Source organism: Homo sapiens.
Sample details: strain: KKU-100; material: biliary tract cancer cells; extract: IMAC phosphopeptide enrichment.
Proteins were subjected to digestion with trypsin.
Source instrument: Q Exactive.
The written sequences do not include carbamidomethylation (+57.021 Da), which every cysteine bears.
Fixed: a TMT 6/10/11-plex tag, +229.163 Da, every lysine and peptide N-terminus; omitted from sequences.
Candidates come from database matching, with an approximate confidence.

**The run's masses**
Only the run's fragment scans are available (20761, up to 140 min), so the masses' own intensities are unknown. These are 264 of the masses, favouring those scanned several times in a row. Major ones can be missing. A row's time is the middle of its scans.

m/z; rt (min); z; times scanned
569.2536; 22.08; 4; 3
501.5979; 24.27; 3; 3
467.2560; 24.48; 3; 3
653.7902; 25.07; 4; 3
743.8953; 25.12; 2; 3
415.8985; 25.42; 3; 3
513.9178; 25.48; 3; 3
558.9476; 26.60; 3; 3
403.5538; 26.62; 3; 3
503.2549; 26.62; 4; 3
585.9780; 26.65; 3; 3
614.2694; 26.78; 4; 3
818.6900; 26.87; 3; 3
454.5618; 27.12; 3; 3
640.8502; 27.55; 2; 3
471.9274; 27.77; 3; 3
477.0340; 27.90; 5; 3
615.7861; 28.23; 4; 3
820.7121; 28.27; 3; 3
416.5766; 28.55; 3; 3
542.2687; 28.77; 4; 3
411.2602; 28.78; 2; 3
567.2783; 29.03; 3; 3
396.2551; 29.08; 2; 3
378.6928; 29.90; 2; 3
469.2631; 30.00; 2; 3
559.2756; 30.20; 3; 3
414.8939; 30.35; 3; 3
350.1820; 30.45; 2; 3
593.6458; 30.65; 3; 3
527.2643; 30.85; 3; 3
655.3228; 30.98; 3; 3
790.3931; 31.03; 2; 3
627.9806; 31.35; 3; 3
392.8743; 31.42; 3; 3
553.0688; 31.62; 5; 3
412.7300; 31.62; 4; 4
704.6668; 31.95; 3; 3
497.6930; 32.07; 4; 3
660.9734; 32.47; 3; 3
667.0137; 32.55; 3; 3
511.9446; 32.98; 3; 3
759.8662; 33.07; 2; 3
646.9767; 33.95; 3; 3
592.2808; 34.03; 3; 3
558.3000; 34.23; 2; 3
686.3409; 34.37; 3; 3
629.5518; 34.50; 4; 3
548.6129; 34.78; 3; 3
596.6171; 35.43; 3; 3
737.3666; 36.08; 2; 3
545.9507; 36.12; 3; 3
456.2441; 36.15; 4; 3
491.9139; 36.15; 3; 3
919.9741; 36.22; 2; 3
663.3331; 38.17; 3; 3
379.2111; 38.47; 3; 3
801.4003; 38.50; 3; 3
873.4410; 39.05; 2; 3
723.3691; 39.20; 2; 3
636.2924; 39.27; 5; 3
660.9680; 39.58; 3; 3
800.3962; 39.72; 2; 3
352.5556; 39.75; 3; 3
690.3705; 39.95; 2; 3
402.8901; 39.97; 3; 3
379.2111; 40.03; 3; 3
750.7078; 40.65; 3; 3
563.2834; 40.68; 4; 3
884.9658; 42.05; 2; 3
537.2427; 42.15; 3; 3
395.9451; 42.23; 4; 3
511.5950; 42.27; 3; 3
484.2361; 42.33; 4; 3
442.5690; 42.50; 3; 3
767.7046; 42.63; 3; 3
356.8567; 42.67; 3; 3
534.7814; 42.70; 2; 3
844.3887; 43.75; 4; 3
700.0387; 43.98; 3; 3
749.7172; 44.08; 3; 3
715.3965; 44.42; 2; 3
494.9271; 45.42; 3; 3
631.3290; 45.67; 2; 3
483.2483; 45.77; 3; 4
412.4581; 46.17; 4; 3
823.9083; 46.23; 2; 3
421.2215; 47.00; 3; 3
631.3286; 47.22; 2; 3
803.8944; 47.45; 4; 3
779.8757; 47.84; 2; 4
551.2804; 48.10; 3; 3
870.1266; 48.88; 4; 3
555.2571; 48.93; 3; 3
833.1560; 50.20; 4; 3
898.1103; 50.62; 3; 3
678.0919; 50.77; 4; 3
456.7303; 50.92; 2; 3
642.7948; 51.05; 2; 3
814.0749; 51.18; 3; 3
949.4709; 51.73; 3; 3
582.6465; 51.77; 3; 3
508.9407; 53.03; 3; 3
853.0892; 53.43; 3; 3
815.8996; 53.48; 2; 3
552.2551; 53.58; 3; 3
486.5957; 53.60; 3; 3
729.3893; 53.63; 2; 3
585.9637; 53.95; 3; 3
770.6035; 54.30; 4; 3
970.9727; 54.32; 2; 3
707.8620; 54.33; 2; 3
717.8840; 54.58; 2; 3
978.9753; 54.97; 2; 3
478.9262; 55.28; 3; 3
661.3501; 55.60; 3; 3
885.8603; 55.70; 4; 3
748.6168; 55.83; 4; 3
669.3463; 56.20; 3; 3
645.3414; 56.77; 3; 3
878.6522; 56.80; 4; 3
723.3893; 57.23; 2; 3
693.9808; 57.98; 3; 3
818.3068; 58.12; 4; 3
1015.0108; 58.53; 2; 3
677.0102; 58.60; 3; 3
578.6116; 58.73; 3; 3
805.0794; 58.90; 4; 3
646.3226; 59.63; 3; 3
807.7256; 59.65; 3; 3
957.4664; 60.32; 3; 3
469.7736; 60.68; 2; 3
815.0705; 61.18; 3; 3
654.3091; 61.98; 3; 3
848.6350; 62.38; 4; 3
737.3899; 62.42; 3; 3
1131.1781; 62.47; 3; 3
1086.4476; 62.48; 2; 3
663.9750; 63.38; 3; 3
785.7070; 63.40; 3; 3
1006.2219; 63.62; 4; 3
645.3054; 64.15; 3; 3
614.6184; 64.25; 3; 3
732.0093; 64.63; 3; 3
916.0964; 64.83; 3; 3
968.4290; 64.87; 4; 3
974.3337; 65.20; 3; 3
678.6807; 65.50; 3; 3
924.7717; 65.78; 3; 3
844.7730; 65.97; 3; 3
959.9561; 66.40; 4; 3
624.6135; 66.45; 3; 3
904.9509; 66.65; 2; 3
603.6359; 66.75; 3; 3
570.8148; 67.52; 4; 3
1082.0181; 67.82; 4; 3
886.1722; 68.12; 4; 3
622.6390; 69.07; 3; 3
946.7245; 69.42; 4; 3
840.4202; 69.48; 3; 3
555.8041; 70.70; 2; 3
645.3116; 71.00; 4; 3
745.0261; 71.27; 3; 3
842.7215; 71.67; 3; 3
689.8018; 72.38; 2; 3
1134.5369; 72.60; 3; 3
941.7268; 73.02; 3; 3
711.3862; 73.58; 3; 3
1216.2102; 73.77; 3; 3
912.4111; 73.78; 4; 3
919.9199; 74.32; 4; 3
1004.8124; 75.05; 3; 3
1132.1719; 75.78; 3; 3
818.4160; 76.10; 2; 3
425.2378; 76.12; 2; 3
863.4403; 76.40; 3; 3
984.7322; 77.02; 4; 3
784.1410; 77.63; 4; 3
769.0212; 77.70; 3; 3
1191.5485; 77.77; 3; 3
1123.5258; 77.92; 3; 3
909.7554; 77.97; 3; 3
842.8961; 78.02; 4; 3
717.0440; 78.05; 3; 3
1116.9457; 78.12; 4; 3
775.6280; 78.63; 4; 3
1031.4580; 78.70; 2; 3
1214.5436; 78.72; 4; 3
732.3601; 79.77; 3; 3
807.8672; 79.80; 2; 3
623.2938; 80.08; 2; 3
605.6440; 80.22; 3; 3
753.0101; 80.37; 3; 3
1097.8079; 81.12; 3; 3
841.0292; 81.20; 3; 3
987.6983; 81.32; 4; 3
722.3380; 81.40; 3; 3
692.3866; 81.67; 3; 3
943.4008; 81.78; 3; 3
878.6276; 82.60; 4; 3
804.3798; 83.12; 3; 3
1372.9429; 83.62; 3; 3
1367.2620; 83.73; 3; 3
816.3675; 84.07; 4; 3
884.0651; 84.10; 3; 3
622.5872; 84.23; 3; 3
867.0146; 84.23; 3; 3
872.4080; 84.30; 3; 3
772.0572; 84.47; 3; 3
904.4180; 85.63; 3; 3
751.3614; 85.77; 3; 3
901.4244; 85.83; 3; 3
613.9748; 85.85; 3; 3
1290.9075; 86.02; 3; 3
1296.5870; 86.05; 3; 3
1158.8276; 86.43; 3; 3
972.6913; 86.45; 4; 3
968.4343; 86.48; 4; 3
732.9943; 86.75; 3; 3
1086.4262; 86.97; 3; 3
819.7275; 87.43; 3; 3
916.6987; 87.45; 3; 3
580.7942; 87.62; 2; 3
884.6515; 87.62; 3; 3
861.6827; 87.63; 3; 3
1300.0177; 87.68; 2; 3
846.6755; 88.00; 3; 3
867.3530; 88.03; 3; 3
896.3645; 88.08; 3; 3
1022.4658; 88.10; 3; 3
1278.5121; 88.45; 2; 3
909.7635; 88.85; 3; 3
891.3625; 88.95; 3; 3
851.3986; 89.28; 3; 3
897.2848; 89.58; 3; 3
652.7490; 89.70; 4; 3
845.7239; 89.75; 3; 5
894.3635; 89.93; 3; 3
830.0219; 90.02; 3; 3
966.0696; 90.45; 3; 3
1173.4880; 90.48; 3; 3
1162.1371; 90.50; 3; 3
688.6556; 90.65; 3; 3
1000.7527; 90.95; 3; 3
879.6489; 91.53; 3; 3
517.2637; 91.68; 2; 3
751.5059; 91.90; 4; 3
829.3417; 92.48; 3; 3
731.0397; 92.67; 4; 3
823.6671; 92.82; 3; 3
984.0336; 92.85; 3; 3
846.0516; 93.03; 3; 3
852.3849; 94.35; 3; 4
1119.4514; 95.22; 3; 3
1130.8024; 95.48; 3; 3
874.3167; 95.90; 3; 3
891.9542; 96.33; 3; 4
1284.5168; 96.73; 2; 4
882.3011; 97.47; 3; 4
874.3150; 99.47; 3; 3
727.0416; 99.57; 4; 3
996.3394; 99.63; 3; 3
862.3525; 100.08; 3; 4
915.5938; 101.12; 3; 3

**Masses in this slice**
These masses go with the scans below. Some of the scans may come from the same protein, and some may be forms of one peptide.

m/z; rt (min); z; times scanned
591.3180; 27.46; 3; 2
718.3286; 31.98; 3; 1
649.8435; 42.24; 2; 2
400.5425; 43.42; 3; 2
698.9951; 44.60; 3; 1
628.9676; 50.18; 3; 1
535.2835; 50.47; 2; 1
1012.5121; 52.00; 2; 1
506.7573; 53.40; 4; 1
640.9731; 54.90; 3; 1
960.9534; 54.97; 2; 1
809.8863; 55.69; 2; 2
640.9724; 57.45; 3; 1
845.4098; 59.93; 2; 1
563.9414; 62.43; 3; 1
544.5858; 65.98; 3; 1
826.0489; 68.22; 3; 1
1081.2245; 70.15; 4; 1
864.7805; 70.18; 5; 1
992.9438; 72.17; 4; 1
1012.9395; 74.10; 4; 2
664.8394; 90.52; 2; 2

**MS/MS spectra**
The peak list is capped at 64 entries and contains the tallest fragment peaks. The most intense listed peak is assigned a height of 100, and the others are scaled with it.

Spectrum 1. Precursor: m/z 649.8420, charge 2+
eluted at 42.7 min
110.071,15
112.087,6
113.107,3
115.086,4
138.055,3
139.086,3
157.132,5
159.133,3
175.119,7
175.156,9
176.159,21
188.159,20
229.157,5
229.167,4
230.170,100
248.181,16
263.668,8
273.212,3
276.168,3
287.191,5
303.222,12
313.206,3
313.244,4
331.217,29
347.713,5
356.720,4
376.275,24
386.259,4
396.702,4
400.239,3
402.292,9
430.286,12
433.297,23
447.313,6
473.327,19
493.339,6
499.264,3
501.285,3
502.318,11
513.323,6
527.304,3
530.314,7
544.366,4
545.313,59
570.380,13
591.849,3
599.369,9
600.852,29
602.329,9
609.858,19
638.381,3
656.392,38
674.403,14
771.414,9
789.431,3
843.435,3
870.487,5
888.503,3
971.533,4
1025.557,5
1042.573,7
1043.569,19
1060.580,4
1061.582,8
Peptide call: TVDGPS(+79.97)GK, probability 0.99
Source protein: Glyceraldehyde-3-phosphate dehydrogenase (GAPDH, P04406)
What each peak is: 230.17 tag ion, 545.31 b3, 656.39 y5-H3PO4, 600.85 precursor-H3PO4^2, 331.22 b1, 376.28 y1, 433.30 y2, 303.22 a1, 430.29 b2, 502.32 y3-H3PO4, 771.41 y6-H3PO4, 602.33 b4, 402.29 a2, 599.37 y4-H3PO4, 870.49 y7-H3PO4, 527.30 b3-H2O

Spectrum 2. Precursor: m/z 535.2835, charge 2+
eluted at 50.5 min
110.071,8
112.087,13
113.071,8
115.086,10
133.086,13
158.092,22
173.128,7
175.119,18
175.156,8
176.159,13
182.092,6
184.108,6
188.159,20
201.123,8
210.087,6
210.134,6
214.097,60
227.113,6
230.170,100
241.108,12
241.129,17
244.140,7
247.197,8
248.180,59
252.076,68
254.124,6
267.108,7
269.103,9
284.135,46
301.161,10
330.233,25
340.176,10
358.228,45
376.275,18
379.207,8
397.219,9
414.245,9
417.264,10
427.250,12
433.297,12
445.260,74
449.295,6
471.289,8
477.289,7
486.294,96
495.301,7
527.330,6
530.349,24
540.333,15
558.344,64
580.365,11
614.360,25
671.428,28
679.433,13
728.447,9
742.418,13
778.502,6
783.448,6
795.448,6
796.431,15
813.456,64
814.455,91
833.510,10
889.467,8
Peptide call: QSLLGS(+79.97)R, probability 0.99
Source protein: Rho guanine nucleotide exchange factor 2 (ARHGEF2, Q92974)
What each peak is: 230.17 tag ion, 486.29 precursor-H3PO4^2, 445.26 b2, 558.34 b3, 358.23 b1, 671.43 b4, 614.36 y6-H3PO4, 330.23 a1, 530.35 a3, 158.09 y1-NH3, 175.12 y1, 540.33 b3-H2O, 112.09 imm R-NH3, 427.25 b2-H2O, 301.16 y3-H3PO4, 417.26 a2, 414.25 y4-H3PO4, 728.45 b5, 244.14 y2-H3PO4, 527.33 y5-H3PO4

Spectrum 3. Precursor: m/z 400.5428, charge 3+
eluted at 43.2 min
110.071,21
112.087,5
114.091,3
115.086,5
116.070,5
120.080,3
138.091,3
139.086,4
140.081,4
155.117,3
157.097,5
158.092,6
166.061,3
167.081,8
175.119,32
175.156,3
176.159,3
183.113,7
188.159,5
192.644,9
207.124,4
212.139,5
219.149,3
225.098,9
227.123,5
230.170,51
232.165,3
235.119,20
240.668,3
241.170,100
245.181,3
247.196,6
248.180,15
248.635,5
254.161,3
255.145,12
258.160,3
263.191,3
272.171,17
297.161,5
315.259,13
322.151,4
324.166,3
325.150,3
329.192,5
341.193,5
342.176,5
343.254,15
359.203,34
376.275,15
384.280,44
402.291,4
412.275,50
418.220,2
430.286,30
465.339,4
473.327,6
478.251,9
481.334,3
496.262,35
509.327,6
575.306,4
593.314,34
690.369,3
Peptide call: LS(+79.97)PPHSPR, probability 0.99
Source protein: Rho guanine nucleotide exchange factor 2 (ARHGEF2, Q92974)
What each peak is: 230.17 tag ion, 412.28 b2-H3PO4, 496.26 y4, 593.31 y5, 359.20 y3, 175.12 y1, 110.07 imm H, 235.12 PH internal, 272.17 y2, 343.25 b1, 315.26 a1, 255.15 y2-NH3, 225.10 HS internal, 478.25 y4-H2O, 509.33 b3-H3PO4, 158.09 y1-NH3, 112.09 imm R-NH3, 248.64 y4^2, 342.18 y3-NH3, 341.19 y3-H2O, 297.16 y5^2, 322.15 PHS internal, 575.31 y5-H2O, 207.12 PH-CO internal, 690.37 y6, 254.16 y2-H2O

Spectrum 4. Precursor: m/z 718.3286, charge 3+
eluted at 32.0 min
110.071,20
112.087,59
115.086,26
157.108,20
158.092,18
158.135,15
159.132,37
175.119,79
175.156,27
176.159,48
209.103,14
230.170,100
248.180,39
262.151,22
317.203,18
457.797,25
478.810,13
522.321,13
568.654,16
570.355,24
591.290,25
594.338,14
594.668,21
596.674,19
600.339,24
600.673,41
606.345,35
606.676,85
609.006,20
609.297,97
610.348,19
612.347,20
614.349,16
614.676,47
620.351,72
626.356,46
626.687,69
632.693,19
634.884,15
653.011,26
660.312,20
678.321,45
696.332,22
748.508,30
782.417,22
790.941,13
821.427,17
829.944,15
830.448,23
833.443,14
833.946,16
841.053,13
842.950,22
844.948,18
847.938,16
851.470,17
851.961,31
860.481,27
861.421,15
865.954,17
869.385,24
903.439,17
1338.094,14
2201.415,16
Peptide call: unidentified

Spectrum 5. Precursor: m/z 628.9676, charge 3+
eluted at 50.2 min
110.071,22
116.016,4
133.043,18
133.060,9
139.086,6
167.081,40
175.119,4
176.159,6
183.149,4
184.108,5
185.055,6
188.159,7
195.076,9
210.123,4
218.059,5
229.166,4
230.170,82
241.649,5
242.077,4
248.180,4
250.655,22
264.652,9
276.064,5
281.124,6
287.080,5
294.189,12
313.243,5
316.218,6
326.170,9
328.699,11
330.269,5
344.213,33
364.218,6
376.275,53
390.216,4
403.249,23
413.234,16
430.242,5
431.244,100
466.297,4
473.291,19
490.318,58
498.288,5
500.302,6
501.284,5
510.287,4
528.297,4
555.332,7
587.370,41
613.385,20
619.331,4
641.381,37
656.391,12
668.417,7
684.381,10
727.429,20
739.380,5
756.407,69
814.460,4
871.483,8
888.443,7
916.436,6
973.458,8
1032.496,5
Peptide call: NSPLDCGSAS(+79.97)PNK, probability 0.99
Source protein: Ankyrin repeat domain-containing protein 17 (ANKRD17, O75179)
What each peak is: 431.24 b2, 230.17 tag ion, 756.41 b5, 490.32 y2, 376.28 y1, 587.37 y3, 641.38 b4, 344.21 b1, 403.25 a2, 613.39 a4, 727.43 y5-H3PO4, 473.29 y2-NH3, 133.04 imm C(cam), 413.23 b2-H2O, 656.39 y4-H3PO4, 294.19 y3^2, 328.70 y4-H3PO4^2, 326.17 PLD internal, 871.48 y7-H3PO4, 973.46 b7, 888.44 a6, 916.44 b6, 316.22 a1, 364.22 y5-H3PO4^2, 500.30 a3, 739.38 b5-NH3, 276.06 DC internal, 218.06 CG internal, 528.30 b3, 814.46 y6-H3PO4, 510.29 b3-H2O

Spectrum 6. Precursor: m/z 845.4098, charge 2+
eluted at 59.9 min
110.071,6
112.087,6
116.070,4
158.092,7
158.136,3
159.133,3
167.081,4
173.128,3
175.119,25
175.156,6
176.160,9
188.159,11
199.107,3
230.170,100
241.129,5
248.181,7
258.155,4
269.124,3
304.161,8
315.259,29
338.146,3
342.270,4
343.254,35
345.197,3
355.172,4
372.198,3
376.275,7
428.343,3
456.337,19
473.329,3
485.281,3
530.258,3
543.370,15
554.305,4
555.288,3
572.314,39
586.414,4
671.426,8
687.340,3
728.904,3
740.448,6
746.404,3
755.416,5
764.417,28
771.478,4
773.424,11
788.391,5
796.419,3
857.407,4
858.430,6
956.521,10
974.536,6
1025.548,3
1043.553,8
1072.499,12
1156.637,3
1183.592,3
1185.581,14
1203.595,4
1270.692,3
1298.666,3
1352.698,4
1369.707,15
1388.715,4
Peptide call: ILSQSTDS(+79.97)LNM(+15.99)R, probability 0.75; alternatively ILSQS(+79.97)TDSLNM(+15.99)R, probability 0.15; alternatively ILSQST(+79.97)DSLNM(+15.99)R, probability 0.05
The site of the modification is ambiguous.
Source protein: Rho guanine nucleotide exchange factor 2 (ARHGEF2, Q92974)
What each peak is, assuming the first: 230.17 tag ion, 343.25 b1, 315.26 a1, 175.12 y1, 456.34 b2, 543.37 b3, 956.52 b7-H2O, 671.43 b4, 1043.55 b8-H3PO4, 158.09 y1-NH3, 740.45 b5-H2O, 112.09 imm R-NH3, 974.54 b7, 258.16 y2-CH4SO, 1156.64 b9-H3PO4, 372.20 y3-CH4SO, 796.42 precursor-H3PO4^2, 428.34 a2, 1270.69 b10-H3PO4, 485.28 y4-CH4SO

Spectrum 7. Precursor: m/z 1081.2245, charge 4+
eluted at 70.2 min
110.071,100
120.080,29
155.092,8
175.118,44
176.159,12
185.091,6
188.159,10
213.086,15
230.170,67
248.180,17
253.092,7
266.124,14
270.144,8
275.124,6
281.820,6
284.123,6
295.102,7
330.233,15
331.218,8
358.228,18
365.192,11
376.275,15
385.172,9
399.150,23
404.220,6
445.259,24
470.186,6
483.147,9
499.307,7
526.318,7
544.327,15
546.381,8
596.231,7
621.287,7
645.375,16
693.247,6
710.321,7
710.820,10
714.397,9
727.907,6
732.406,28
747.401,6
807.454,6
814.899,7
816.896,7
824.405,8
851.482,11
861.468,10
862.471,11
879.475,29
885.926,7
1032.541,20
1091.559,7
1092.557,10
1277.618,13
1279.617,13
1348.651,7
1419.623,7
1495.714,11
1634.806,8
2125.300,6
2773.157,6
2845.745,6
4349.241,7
Peptide call: QSVTSFPDADAFHHQVHDDDLLS(+79.97)S(+79.97)SEEECKDR with an M+2 precursor, probability 0.30; alternatively QSVTSFPDADAFHHQVHDDDLLSS(+79.97)S(+79.97)EEECKDR with an M+2 precursor, probability 0.30; alternatively QSVTSFPDADAFHHQVHDDDLLS(+79.97)SS(+79.97)EEECKDR with an M+2 precursor, probability 0.30
The site of the modification is ambiguous.
Source protein: Emerin (EMD, P50402)
What each peak is, assuming the first: 110.07 imm H, 230.17 tag ion, 175.12 y1, 879.48 b6, 120.08 imm F, 732.41 b5, 445.26 b2, 399.15 PDAD internal, 358.23 b1, 645.38 b4, 330.23 a1, 544.33 b3, 213.09 PD internal, 266.12 HQ internal, 1277.62 b10, 1495.71 b12, 851.48 a6, 862.47 b6-H2O iso1, 365.19 HQV internal, 861.47 b6-H2O, 1092.56 b8 iso1, 483.15 HDDD internal, 714.40 b5-H2O, 1091.56 b8, 816.90 b13^2, 253.09 HD internal, 1348.65 b11, 526.32 b3-H2O, 275.12 HH internal, 470.19 PDADA internal, 185.09 PD-CO internal, 284.12 PDA internal, 404.22 y4^2

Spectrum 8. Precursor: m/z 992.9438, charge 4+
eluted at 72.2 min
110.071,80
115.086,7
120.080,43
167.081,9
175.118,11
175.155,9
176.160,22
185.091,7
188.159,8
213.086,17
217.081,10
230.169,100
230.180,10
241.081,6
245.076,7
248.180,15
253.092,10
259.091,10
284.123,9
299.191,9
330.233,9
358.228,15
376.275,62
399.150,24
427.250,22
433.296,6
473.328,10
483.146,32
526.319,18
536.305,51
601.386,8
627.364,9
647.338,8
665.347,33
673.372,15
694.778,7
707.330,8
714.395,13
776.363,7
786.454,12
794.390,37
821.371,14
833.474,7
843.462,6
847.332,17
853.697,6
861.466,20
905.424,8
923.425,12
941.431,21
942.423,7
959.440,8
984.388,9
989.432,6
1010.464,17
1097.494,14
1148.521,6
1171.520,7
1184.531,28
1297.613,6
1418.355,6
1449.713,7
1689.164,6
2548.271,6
Peptide call: QS(+79.97)VTSFPDADAFHHQVHDDDLLSSSEEECK, probability 0.99
Source protein: Emerin (EMD, P50402)
What each peak is: 230.17 tag ion, 110.07 imm H, 376.28 y1, 536.31 y2, 120.08 imm F, 794.39 y4, 665.35 y3, 483.15 HDDD internal, 1184.53 y8, 399.15 PDAD internal, 427.25 b2-H3PO4, 941.43 b6-H2O, 861.47 b6-H3PO4, 526.32 b3-H3PO4, 1010.46 y6, 213.09 PD internal, 358.23 b1, 1097.49 y7, 714.40 b5-H3PO4, 923.43 y5, 259.09 EE internal, 217.08 SE internal, 253.09 HD internal, 284.12 PDA internal, 330.23 a1, 627.36 b4-H3PO4, 707.33 y16^3, 959.44 b6, 905.42 y5-H2O, 647.34 y3-H2O, 942.42 b6-NH3, 1171.52 b8, 185.09 PD-CO internal, 241.08 EE-H2O internal, 989.43 b15^2, 1297.61 y9, 853.70 b20^3

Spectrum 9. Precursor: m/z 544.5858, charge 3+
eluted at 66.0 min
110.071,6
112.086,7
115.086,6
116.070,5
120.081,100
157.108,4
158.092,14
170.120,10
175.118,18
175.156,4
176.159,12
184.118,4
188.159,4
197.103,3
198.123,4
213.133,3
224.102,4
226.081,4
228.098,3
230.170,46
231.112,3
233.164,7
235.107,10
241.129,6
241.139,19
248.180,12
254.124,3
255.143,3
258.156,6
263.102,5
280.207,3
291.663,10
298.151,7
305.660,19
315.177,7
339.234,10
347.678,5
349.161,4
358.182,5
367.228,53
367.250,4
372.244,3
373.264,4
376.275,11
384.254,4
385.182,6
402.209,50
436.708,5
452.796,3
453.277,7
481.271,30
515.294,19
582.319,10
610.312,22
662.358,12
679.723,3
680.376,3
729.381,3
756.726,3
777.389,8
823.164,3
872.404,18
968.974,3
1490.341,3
Peptide call: HNEFDFISGT(+79.97)R, probability 0.80; alternatively HNEFDFIS(+79.97)GTR, probability 0.15
The site of the modification is ambiguous.
Source protein: Bifunctional 3'-phosphoadenosine 5'-phosphosulfate synthase 2 (PAPSS2, O95340)
What each peak is, assuming the first: 120.08 imm F, 367.23 b1, 402.21 y4-H3PO4, 230.17 tag ion, 481.27 b2, 610.31 b3, 305.66 b3^2, 241.14 b2^2, 515.29 y5-H3PO4, 872.40 b5, 175.12 y1, 158.09 y1-NH3, 662.36 y6-H3PO4, 339.23 a1, 582.32 a3, 235.11 FD-CO internal, 777.39 y7-H3PO4, 453.28 a2, 315.18 y3-H3PO4, 112.09 imm R-NH3, 258.16 y2-H3PO4, 110.07 imm H, 436.71 b5^2, 263.10 FD internal, 157.11 y1-H2O, 184.12 b1^2

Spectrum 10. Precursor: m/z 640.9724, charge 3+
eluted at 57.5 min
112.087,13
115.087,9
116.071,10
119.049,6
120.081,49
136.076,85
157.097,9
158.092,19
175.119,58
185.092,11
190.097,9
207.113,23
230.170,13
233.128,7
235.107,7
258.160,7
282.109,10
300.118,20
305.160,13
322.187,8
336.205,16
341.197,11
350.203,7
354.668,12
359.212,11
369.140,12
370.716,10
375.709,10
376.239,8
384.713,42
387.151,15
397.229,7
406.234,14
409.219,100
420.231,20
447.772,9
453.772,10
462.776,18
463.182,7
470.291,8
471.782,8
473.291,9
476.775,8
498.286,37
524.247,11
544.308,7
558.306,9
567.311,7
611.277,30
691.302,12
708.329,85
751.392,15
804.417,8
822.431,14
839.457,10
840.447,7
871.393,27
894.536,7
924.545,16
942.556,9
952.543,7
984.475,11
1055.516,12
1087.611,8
Peptide call: ERPSS(+79.97)AIYPSDSFR, probability 0.65; alternatively ERPS(+79.97)SAIYPSDSFR, probability 0.30
The site of the modification is ambiguous.
Source protein: Rho guanine nucleotide exchange factor 2 (ARHGEF2, Q92974)
What each peak is, assuming the first: 409.22 y3, 708.33 y6, 136.08 imm Y, 175.12 y1, 120.08 imm F, 384.71 b5-H3PO4^2, 498.29 b2-NH3, 611.28 y5, 871.39 y7, 207.11 SF-CO internal, 420.23 b6-H3PO4^2, 300.12 PSD internal, 158.09 y1-NH3, 387.15 PSDS internal, 112.09 imm R-NH3, 305.16 y2-NH3, 230.17 tag ion, 1055.52 y9, 354.67 y6^2, 691.30 y6-NH3, 984.48 y8, 359.21 b1, 185.09 PS internal, 524.25 y4, 341.20 b4-H2O^2, 839.46 b6-H3PO4, 282.11 PSD-H2O internal, 558.31 b8-H3PO4^2, 157.10 PS-CO internal, 322.19 y2, 476.78 b7-H3PO4^2, 235.11 SF internal, 463.18 YPSD internal, 258.16 b2^2, 952.54 b7-H3PO4, 350.20 b4^2

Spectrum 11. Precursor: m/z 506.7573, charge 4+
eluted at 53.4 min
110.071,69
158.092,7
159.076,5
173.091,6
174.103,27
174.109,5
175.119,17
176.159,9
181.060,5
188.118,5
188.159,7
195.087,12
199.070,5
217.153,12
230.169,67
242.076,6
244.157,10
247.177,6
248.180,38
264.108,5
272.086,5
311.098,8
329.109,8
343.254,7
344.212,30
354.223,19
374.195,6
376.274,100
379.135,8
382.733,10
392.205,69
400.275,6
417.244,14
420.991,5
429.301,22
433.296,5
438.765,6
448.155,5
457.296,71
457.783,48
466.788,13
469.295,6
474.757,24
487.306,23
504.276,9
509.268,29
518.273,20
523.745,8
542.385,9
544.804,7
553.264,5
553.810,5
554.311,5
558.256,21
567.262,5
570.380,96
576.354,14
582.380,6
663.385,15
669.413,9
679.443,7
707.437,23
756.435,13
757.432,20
Peptide call: NIIHGS(+79.97)DSVESAEK, probability 0.98
Source protein: Nucleoside diphosphate kinase A (NME1, P15531)
What each peak is: 376.27 y1, 570.38 b3, 457.30 b2, 110.07 imm H, 230.17 tag ion, 344.21 b1, 474.76 b7-H3PO4^2, 707.44 b4, 487.31 y2-H2O, 429.30 a2, 558.26 b8-H2O^2, 518.27 b8-H3PO4^2, 354.22 b4^2, 663.39 y4, 576.35 y3, 417.24 b6-H3PO4^2, 195.09 HG internal, 244.16 y2-H2O^2, 382.73 b5^2, 542.39 a3, 523.75 b7^2, 679.44 a4, 567.26 b8^2, 159.08 SA internal

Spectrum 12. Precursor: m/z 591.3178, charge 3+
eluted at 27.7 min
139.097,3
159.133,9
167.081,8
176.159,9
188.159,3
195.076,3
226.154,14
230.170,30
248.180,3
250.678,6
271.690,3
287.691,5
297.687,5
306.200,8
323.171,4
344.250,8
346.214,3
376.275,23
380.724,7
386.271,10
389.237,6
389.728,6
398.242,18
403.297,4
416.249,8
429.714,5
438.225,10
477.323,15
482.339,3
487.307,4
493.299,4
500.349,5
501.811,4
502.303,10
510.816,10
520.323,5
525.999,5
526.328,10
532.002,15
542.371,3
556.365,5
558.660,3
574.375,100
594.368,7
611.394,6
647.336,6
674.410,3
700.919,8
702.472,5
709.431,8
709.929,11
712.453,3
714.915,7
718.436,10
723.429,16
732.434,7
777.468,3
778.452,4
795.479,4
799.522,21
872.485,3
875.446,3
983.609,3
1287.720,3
Peptide call: none found

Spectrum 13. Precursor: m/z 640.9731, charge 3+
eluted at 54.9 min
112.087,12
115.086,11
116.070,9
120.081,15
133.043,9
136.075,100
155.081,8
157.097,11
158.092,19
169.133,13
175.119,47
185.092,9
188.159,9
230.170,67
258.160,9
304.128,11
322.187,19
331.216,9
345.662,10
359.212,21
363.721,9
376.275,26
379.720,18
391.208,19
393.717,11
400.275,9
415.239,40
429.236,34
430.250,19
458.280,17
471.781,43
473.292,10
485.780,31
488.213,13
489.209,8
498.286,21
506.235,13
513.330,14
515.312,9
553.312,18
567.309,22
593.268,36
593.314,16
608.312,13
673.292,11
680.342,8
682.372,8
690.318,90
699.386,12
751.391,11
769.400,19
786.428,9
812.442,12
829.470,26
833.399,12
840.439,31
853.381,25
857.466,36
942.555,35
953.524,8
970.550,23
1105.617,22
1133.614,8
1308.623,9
Peptide call: ERPSSAIYPSDS(+79.97)FR, probability 0.98
Source protein: Rho guanine nucleotide exchange factor 2 (ARHGEF2, Q92974)
What each peak is: 136.08 imm Y, 690.32 y6-H3PO4, 230.17 tag ion, 175.12 y1, 593.27 y5-H3PO4, 857.47 b6, 942.56 a7, 429.24 b6^2, 485.78 b7^2, 840.44 b6-NH3, 829.47 a6, 853.38 y7-H3PO4, 970.55 b7, 1105.62 a8, 567.31 b8^2, 359.21 b1, 498.29 b2-NH3, 769.40 b5-NH3, 322.19 y2, 391.21 y3-H3PO4, 158.09 y1-NH3, 120.08 imm F, 506.24 y4-H3PO4, 608.31 precursor-H3PO4^3, 112.09 imm R-NH3, 157.10 PS-CO internal, 393.72 b5^2, 345.66 y6-H3PO4^2, 258.16 b2^2, 1308.62 y12-H3PO4, 331.22 a1, 515.31 b2, 185.09 PS internal, 786.43 b5, 1133.61 b8, 953.52 b7-NH3, 682.37 b4-NH3

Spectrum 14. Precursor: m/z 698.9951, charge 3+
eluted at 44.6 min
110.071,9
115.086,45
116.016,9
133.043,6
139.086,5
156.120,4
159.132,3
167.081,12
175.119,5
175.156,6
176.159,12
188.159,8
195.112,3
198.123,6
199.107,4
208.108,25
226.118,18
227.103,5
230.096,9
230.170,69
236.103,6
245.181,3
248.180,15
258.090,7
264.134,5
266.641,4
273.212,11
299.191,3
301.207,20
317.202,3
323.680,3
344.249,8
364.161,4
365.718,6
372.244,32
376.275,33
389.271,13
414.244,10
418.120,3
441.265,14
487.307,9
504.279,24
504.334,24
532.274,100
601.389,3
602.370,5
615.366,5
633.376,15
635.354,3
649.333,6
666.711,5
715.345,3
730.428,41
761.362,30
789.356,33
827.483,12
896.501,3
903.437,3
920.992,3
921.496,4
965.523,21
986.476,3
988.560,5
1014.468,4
Peptide call: AACPCPQSS(+79.97)PPEQK, probability 0.85; alternatively AACPCPQS(+79.97)SPPEQK, probability 0.15
The site of the modification is ambiguous.
Source protein: Protein PRR14L (PRR14L, Q5THK1)
What each peak is, assuming the first: 532.27 b3, 230.17 tag ion, 730.43 y4, 376.28 y1, 789.36 b5, 372.24 b2, 761.36 a5, 504.33 y2, 504.28 a3, 301.21 b1, 226.12 PQ internal, 633.38 y3, 827.48 y5, 273.21 a1, 414.24 y5^2, 487.31 y2-NH3, 230.10 CP-CO internal, 344.25 a2, 258.09 CP internal, 365.72 y4^2, 133.04 imm C(cam), 198.12 PQ-CO internal, 615.37 y3-H2O, 227.10 PE internal, 1014.47 b7, 199.11 PE-CO internal, 986.48 a7, 195.11 PP internal, 896.50 y6-H3PO4, 418.12 CPC internal

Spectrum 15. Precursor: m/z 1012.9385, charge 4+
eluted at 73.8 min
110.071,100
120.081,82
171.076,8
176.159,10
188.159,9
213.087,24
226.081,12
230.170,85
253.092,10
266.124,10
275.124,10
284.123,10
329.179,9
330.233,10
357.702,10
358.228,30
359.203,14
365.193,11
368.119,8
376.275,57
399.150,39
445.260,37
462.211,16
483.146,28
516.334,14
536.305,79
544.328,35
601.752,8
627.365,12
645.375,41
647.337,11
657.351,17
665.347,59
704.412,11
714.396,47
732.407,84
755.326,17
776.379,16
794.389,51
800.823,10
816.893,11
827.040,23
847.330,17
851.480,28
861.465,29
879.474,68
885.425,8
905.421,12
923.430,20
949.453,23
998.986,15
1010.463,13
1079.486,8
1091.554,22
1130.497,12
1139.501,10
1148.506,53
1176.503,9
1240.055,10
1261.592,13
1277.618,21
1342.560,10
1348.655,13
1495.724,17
Against scan 8, this peptide measures about 79.98 Da heavier. Shared peaks include that scan's b1, y1, y2, y3, y4, y5 and y6.
Peptide call: QSVTSFPDADAFHHQVHDDDLLS(+79.97)S(+79.97)SEEECK, probability 0.95
Source protein: Emerin (EMD, P50402)
What each peak is: 110.07 imm H, 230.17 tag ion, 732.41 b5, 120.08 imm F, 536.31 y2, 879.47 b6, 665.35 y3, 376.28 y1, 794.39 y4, 714.40 b5-H2O, 645.38 b4, 399.15 PDAD internal, 445.26 b2, 544.33 b3, 358.23 b1, 861.47 b6-H2O, 483.15 HDDD internal, 851.48 a6, 213.09 PD internal, 827.04 b20^3, 949.45 b15^2, 1091.55 b8, 1277.62 b10, 923.43 y5, 1495.72 b12, 776.38 y4-H2O, 998.99 b16^2, 516.33 a3, 1348.66 b11, 1010.46 y6, 905.42 y5-H2O, 627.37 b4-H2O, 647.34 y3-H2O, 816.89 b13^2, 704.41 a5, 365.19 HQV internal, 253.09 HD internal, 266.12 HQ internal, 284.12 PDA internal, 1240.06 b20^2, 275.12 HH internal, 330.23 a1, 885.43 b14^2, 1079.49 y7-H3PO4, 368.12 HDD internal

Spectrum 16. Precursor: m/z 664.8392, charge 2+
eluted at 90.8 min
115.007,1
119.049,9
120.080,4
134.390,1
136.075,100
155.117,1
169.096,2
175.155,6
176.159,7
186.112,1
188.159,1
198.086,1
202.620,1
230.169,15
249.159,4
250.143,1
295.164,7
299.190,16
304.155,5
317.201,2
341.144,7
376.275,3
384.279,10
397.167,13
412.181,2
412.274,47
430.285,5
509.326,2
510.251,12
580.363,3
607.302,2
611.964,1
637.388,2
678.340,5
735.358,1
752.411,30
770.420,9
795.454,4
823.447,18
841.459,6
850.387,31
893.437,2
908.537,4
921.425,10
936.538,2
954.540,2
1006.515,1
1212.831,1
Peptide call: S(+79.97)LPAGDALYL, probability 0.99
Source protein: Rho guanine nucleotide exchange factor 2 (ARHGEF2, Q92974)
What each peak is: 136.08 imm Y, 412.27 b2-H3PO4, 850.39 b6, 752.41 b6-H3PO4, 823.45 b7-H3PO4, 230.17 tag ion, 397.17 b1, 510.25 b2, 921.43 b7, 295.16 y2, 341.14 PAGD internal, 678.34 b4, 580.36 b4-H3PO4, 607.30 b3, 509.33 b3-H3PO4, 169.10 PA internal, 637.39 b5-H3PO4, 412.18 PAGDA internal, 936.54 b8-H3PO4, 735.36 b5

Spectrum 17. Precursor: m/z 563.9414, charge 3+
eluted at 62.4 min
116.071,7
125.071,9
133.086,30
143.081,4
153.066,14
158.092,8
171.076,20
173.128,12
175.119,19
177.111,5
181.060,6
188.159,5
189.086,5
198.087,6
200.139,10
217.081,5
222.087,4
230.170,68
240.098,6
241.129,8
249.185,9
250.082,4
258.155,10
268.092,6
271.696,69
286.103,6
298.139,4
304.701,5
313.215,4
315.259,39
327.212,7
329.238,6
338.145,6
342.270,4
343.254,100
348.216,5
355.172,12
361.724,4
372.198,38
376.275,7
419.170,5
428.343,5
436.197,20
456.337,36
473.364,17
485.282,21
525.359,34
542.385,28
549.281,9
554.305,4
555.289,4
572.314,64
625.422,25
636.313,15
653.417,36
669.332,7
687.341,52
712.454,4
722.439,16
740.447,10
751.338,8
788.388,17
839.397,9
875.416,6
Peptide call: ILS(+79.97)QSTDSLNM(+15.99)R, probability 0.95
Source protein: Rho guanine nucleotide exchange factor 2 (ARHGEF2, Q92974)
What each peak is: 343.25 b1, 230.17 tag ion, 572.31 y5-CH4SO, 687.34 y6-CH4SO, 315.26 a1, 372.20 y3-CH4SO, 456.34 b2, 653.42 b4-H3PO4, 525.36 b3-H3PO4, 485.28 y4-CH4SO, 436.20 y3, 175.12 y1, 788.39 y7-CH4SO, 636.31 y5, 153.07 y2-NH3^2, 258.16 y2-CH4SO, 740.45 b5-H3PO4, 549.28 y4, 751.34 y6, 158.09 y1-NH3, 875.42 y8-CH4SO, 419.17 y3-NH3, 428.34 a2

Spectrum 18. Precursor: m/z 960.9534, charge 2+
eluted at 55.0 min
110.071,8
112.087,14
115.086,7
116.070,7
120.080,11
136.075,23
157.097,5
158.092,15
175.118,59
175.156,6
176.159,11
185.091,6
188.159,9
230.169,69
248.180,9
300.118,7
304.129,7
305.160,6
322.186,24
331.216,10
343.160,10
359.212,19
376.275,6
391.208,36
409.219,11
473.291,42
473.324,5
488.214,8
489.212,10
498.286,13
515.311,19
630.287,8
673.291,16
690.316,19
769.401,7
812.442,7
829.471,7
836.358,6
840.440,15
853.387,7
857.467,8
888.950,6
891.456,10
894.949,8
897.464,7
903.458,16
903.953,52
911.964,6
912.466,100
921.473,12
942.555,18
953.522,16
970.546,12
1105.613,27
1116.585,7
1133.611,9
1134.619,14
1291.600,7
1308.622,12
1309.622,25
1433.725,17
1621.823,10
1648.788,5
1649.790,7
The same neutral mass as scan 13, at another charge and at about the same time. The peaks in common include that scan's b1, b2, b6, b7, b8, y1 and y2.
Peptide call: ERPSSAIYPSDS(+79.97)FR, probability 0.80; alternatively ERPSSAIYPS(+79.97)DSFR, probability 0.15
The site of the modification is ambiguous.
Source protein: Rho guanine nucleotide exchange factor 2 (ARHGEF2, Q92974)
What each peak is, assuming the first: 230.17 tag ion, 175.12 y1, 391.21 y3-H3PO4, 1105.61 a8, 322.19 y2, 136.08 imm Y, 359.21 b1, 515.31 b2, 690.32 y6-H3PO4, 942.56 a7, 953.52 b7-NH3, 840.44 b6-NH3, 158.09 y1-NH3, 112.09 imm R-NH3, 498.29 b2-NH3, 1308.62 y12-H3PO4, 970.55 b7, 120.08 imm F, 331.22 a1, 343.16 PSSA internal, 1133.61 b8, 857.47 b6, 829.47 a6, 769.40 b5-NH3, 853.39 y7-H3PO4, 300.12 PSD internal, 1116.59 b8-NH3, 911.96 precursor-H3PO4^2, 305.16 y2-NH3

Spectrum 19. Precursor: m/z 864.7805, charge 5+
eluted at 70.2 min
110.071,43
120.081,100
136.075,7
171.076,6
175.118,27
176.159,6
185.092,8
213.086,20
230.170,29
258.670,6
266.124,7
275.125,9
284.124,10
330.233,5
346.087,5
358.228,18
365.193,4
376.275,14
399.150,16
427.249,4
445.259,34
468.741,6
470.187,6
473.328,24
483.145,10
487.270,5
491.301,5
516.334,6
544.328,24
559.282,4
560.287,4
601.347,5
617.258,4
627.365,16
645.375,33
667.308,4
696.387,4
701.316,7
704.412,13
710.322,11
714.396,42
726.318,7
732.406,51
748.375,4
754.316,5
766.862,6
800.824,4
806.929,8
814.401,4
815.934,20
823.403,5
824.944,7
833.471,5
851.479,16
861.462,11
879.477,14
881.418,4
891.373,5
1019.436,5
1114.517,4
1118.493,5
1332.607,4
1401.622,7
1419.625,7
Peptide call: QSVTSFPDADAFHHQVHDDDLLS(+79.97)S(+79.97)SEEECKDR, probability 0.30; alternatively QSVTSFPDADAFHHQVHDDDLLSS(+79.97)S(+79.97)EEECKDR, probability 0.30; alternatively QSVTSFPDADAFHHQVHDDDLLS(+79.97)SS(+79.97)EEECKDR, probability 0.30
The site of the modification is ambiguous.
Source protein: Emerin (EMD, P50402)
What each peak is, assuming the first: 120.08 imm F, 732.41 b5, 110.07 imm H, 714.40 b5-H2O, 445.26 b2, 645.38 b4, 230.17 tag ion, 175.12 y1, 544.33 b3, 213.09 PD internal, 358.23 b1, 399.15 PDAD internal, 627.37 b4-H2O, 851.48 a6, 879.48 b6, 704.41 a5, 861.46 b6-H2O, 284.12 PDA internal, 483.15 HDDD internal, 275.13 HH internal, 185.09 PD-CO internal, 266.12 HQ internal, 468.74 y5^2, 516.33 a3, 470.19 PDADA internal, 330.23 a1, 346.09 DDD internal, 365.19 HQV internal, 427.25 b2-H2O, 617.26 PDADAF internal

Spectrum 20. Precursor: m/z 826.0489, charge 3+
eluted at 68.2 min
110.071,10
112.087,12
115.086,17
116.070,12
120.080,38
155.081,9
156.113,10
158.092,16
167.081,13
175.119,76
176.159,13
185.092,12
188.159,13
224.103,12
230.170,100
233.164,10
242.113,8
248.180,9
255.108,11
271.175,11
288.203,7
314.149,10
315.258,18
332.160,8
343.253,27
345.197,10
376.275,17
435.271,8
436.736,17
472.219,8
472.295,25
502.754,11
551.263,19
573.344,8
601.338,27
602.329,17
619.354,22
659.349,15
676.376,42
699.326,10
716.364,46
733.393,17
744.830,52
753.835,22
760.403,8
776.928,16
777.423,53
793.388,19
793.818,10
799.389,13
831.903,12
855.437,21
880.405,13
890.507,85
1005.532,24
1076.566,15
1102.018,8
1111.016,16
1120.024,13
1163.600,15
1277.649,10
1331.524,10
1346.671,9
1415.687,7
Peptide call: IEEDRCS(+79.97)NSADITGPSFIR, probability 0.99
Source protein: Rho GTPase-activating protein 29 (ARHGAP29, Q52LW3)
What each peak is: 230.17 tag ion, 890.51 y8, 175.12 y1, 777.42 y7, 744.83 b11-H3PO4^2, 716.36 b4, 676.38 y6, 120.08 imm F, 601.34 b3, 343.25 b1, 472.30 b2, 1005.53 y9, 619.35 y5, 855.44 b5-NH3, 793.39 precursor-H3PO4^3, 551.26 b7-H3PO4^2, 315.26 a1, 602.33 y5-NH3, 436.74 b5^2, 158.09 y1-NH3, 1076.57 y10, 659.35 y6-NH3, 1163.60 y11, 167.08 PS-H2O internal, 880.41 b14-H3PO4^2, 831.90 y15-H3PO4^2, 112.09 imm R-NH3, 185.09 PS internal, 224.10 GPS-H2O internal, 271.18 y2-NH3, 1277.65 y12, 314.15 PSF-H2O internal, 793.82 b11^2, 155.08 GP internal, 1346.67 y13-H3PO4, 242.11 GPS internal, 435.27 y3, 760.40 y7-NH3, 332.16 PSF internal, 573.34 a3, 288.20 y2

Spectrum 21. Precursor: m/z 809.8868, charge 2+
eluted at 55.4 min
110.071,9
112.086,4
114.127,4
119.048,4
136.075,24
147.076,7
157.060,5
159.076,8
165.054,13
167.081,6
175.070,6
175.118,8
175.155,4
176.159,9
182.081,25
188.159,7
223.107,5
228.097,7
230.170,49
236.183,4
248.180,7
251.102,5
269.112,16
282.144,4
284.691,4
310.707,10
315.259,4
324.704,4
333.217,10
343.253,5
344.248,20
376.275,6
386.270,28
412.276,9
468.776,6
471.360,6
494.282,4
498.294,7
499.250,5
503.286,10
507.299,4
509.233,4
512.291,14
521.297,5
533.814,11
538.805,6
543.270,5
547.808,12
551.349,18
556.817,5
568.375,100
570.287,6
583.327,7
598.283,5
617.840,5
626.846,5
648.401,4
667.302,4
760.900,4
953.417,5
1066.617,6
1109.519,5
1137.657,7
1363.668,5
Peptide call: RLS(+79.97)PPSSSAASSY, probability 0.75
Source protein: Emerin (EMD, P50402), if the peptide is right
What each peak is: 568.38 b3-H3PO4, 230.17 tag ion, 386.27 b1, 182.08 y1, 136.08 imm Y, 269.11 y2, 512.29 b8-H3PO4^2, 547.81 b9-H3PO4^2, 159.08 SA internal, 147.08 SS-CO internal, 583.33 b10-H3PO4^2, 175.07 SS internal, 471.36 a2, 468.78 b7-H3PO4^2, 251.10 y2-H2O, 626.85 b11-H3PO4^2, 953.42 y10, 157.06 SS-H2O internal, 112.09 imm R-NH3, 282.14 PPS internal, 760.90 precursor-H3PO4^2

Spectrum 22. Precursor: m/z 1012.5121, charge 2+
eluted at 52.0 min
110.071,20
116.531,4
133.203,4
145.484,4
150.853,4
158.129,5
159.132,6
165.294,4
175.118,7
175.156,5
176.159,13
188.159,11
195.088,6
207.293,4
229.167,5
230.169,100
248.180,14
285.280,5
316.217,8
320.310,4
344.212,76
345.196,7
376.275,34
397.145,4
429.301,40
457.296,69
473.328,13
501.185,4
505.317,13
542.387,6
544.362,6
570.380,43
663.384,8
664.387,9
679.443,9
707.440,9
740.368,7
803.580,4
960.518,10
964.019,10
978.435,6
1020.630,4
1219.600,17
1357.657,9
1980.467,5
The same neutral mass as scan 11, at another charge. A modification may sit on another residue here, which would move the fragments between the two sites. Recurring here: that scan's b1, b2, b3, b4, y1 and y4.
Peptide call: NIIHGSDS(+79.97)VESAEK, probability 0.85; alternatively NIIHGS(+79.97)DSVESAEK, probability 0.10
The site of the modification is ambiguous.
Source protein: Nucleoside diphosphate kinase A (NME1, P15531)
What each peak is, assuming the first: 230.17 tag ion, 344.21 b1, 457.30 b2, 570.38 b3, 429.30 a2, 376.28 y1, 110.07 imm H, 1219.60 y10-H3PO4, 505.32 y2, 960.52 y7-H3PO4, 707.44 b4, 679.44 a4, 316.22 a1, 663.38 y4, 195.09 HG internal, 542.39 a3, 397.15 HGSD internal

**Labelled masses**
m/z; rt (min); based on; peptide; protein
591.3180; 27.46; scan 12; unknown; -
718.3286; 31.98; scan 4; unknown; -
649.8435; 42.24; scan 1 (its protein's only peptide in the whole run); TVDGPS(+79.97)GK; GAPDH (rests on one peptide)
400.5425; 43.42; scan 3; LS(+79.97)PPHSPR; ARHGEF2
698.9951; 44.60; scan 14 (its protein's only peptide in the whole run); AACPCPQSS(+79.97)PPEQK (site uncertain); PRR14L (rests on one peptide)
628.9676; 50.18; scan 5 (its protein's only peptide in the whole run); NSPLDCGSAS(+79.97)PNK; ANKRD17 (rests on one peptide)
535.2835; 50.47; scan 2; QSLLGS(+79.97)R; ARHGEF2
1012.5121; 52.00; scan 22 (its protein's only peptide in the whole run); NIIHGSDS(+79.97)VESAEK (site uncertain); NME1 (rests on one peptide)
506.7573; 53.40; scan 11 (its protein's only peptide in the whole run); NIIHGS(+79.97)DSVESAEK; NME1 (rests on one peptide)
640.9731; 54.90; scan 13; ERPSSAIYPSDS(+79.97)FR; ARHGEF2
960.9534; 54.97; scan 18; ERPSSAIYPSDS(+79.97)FR (site uncertain); ARHGEF2
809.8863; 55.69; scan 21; RLS(+79.97)PPSSSAASSY (uncertain); EMD, if the peptide is right
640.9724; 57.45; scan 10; ERPSS(+79.97)AIYPSDSFR (site uncertain); ARHGEF2
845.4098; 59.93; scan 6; ILSQSTDS(+79.97)LNM(+15.99)R (site uncertain); ARHGEF2
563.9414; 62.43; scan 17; ILS(+79.97)QSTDSLNM(+15.99)R; ARHGEF2
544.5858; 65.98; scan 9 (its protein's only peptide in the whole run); HNEFDFISGT(+79.97)R (site uncertain); PAPSS2 (rests on one peptide)
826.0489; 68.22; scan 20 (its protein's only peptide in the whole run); IEEDRCS(+79.97)NSADITGPSFIR; ARHGAP29 (rests on one peptide)
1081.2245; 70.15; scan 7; QSVTSFPDADAFHHQVHDDDLLS(+79.97)S(+79.97)SEEECKDR with an M+2 precursor (site uncertain); EMD
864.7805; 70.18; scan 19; QSVTSFPDADAFHHQVHDDDLLS(+79.97)S(+79.97)SEEECKDR (site uncertain); EMD
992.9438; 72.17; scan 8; QS(+79.97)VTSFPDADAFHHQVHDDDLLSSSEEECK; EMD
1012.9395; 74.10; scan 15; QSVTSFPDADAFHHQVHDDDLLS(+79.97)S(+79.97)SEEECK; EMD
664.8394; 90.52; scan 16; S(+79.97)LPAGDALYL; ARHGEF2

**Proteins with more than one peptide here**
- Scans 2, 3, 6, 10, 13, 16, 17 and 18: 5 peptides of Rho guanine nucleotide exchange factor 2 (ARHGEF2, Q92974). These scans cover residues 118-138, 170-181, 886-895 and 955-962 of its 986 residues.
- Scans 7, 8, 15 and 19: 2 peptides of Emerin (EMD, P50402). These scans cover residues 119-150 of its 254 residues. Scan 21 may belong here too.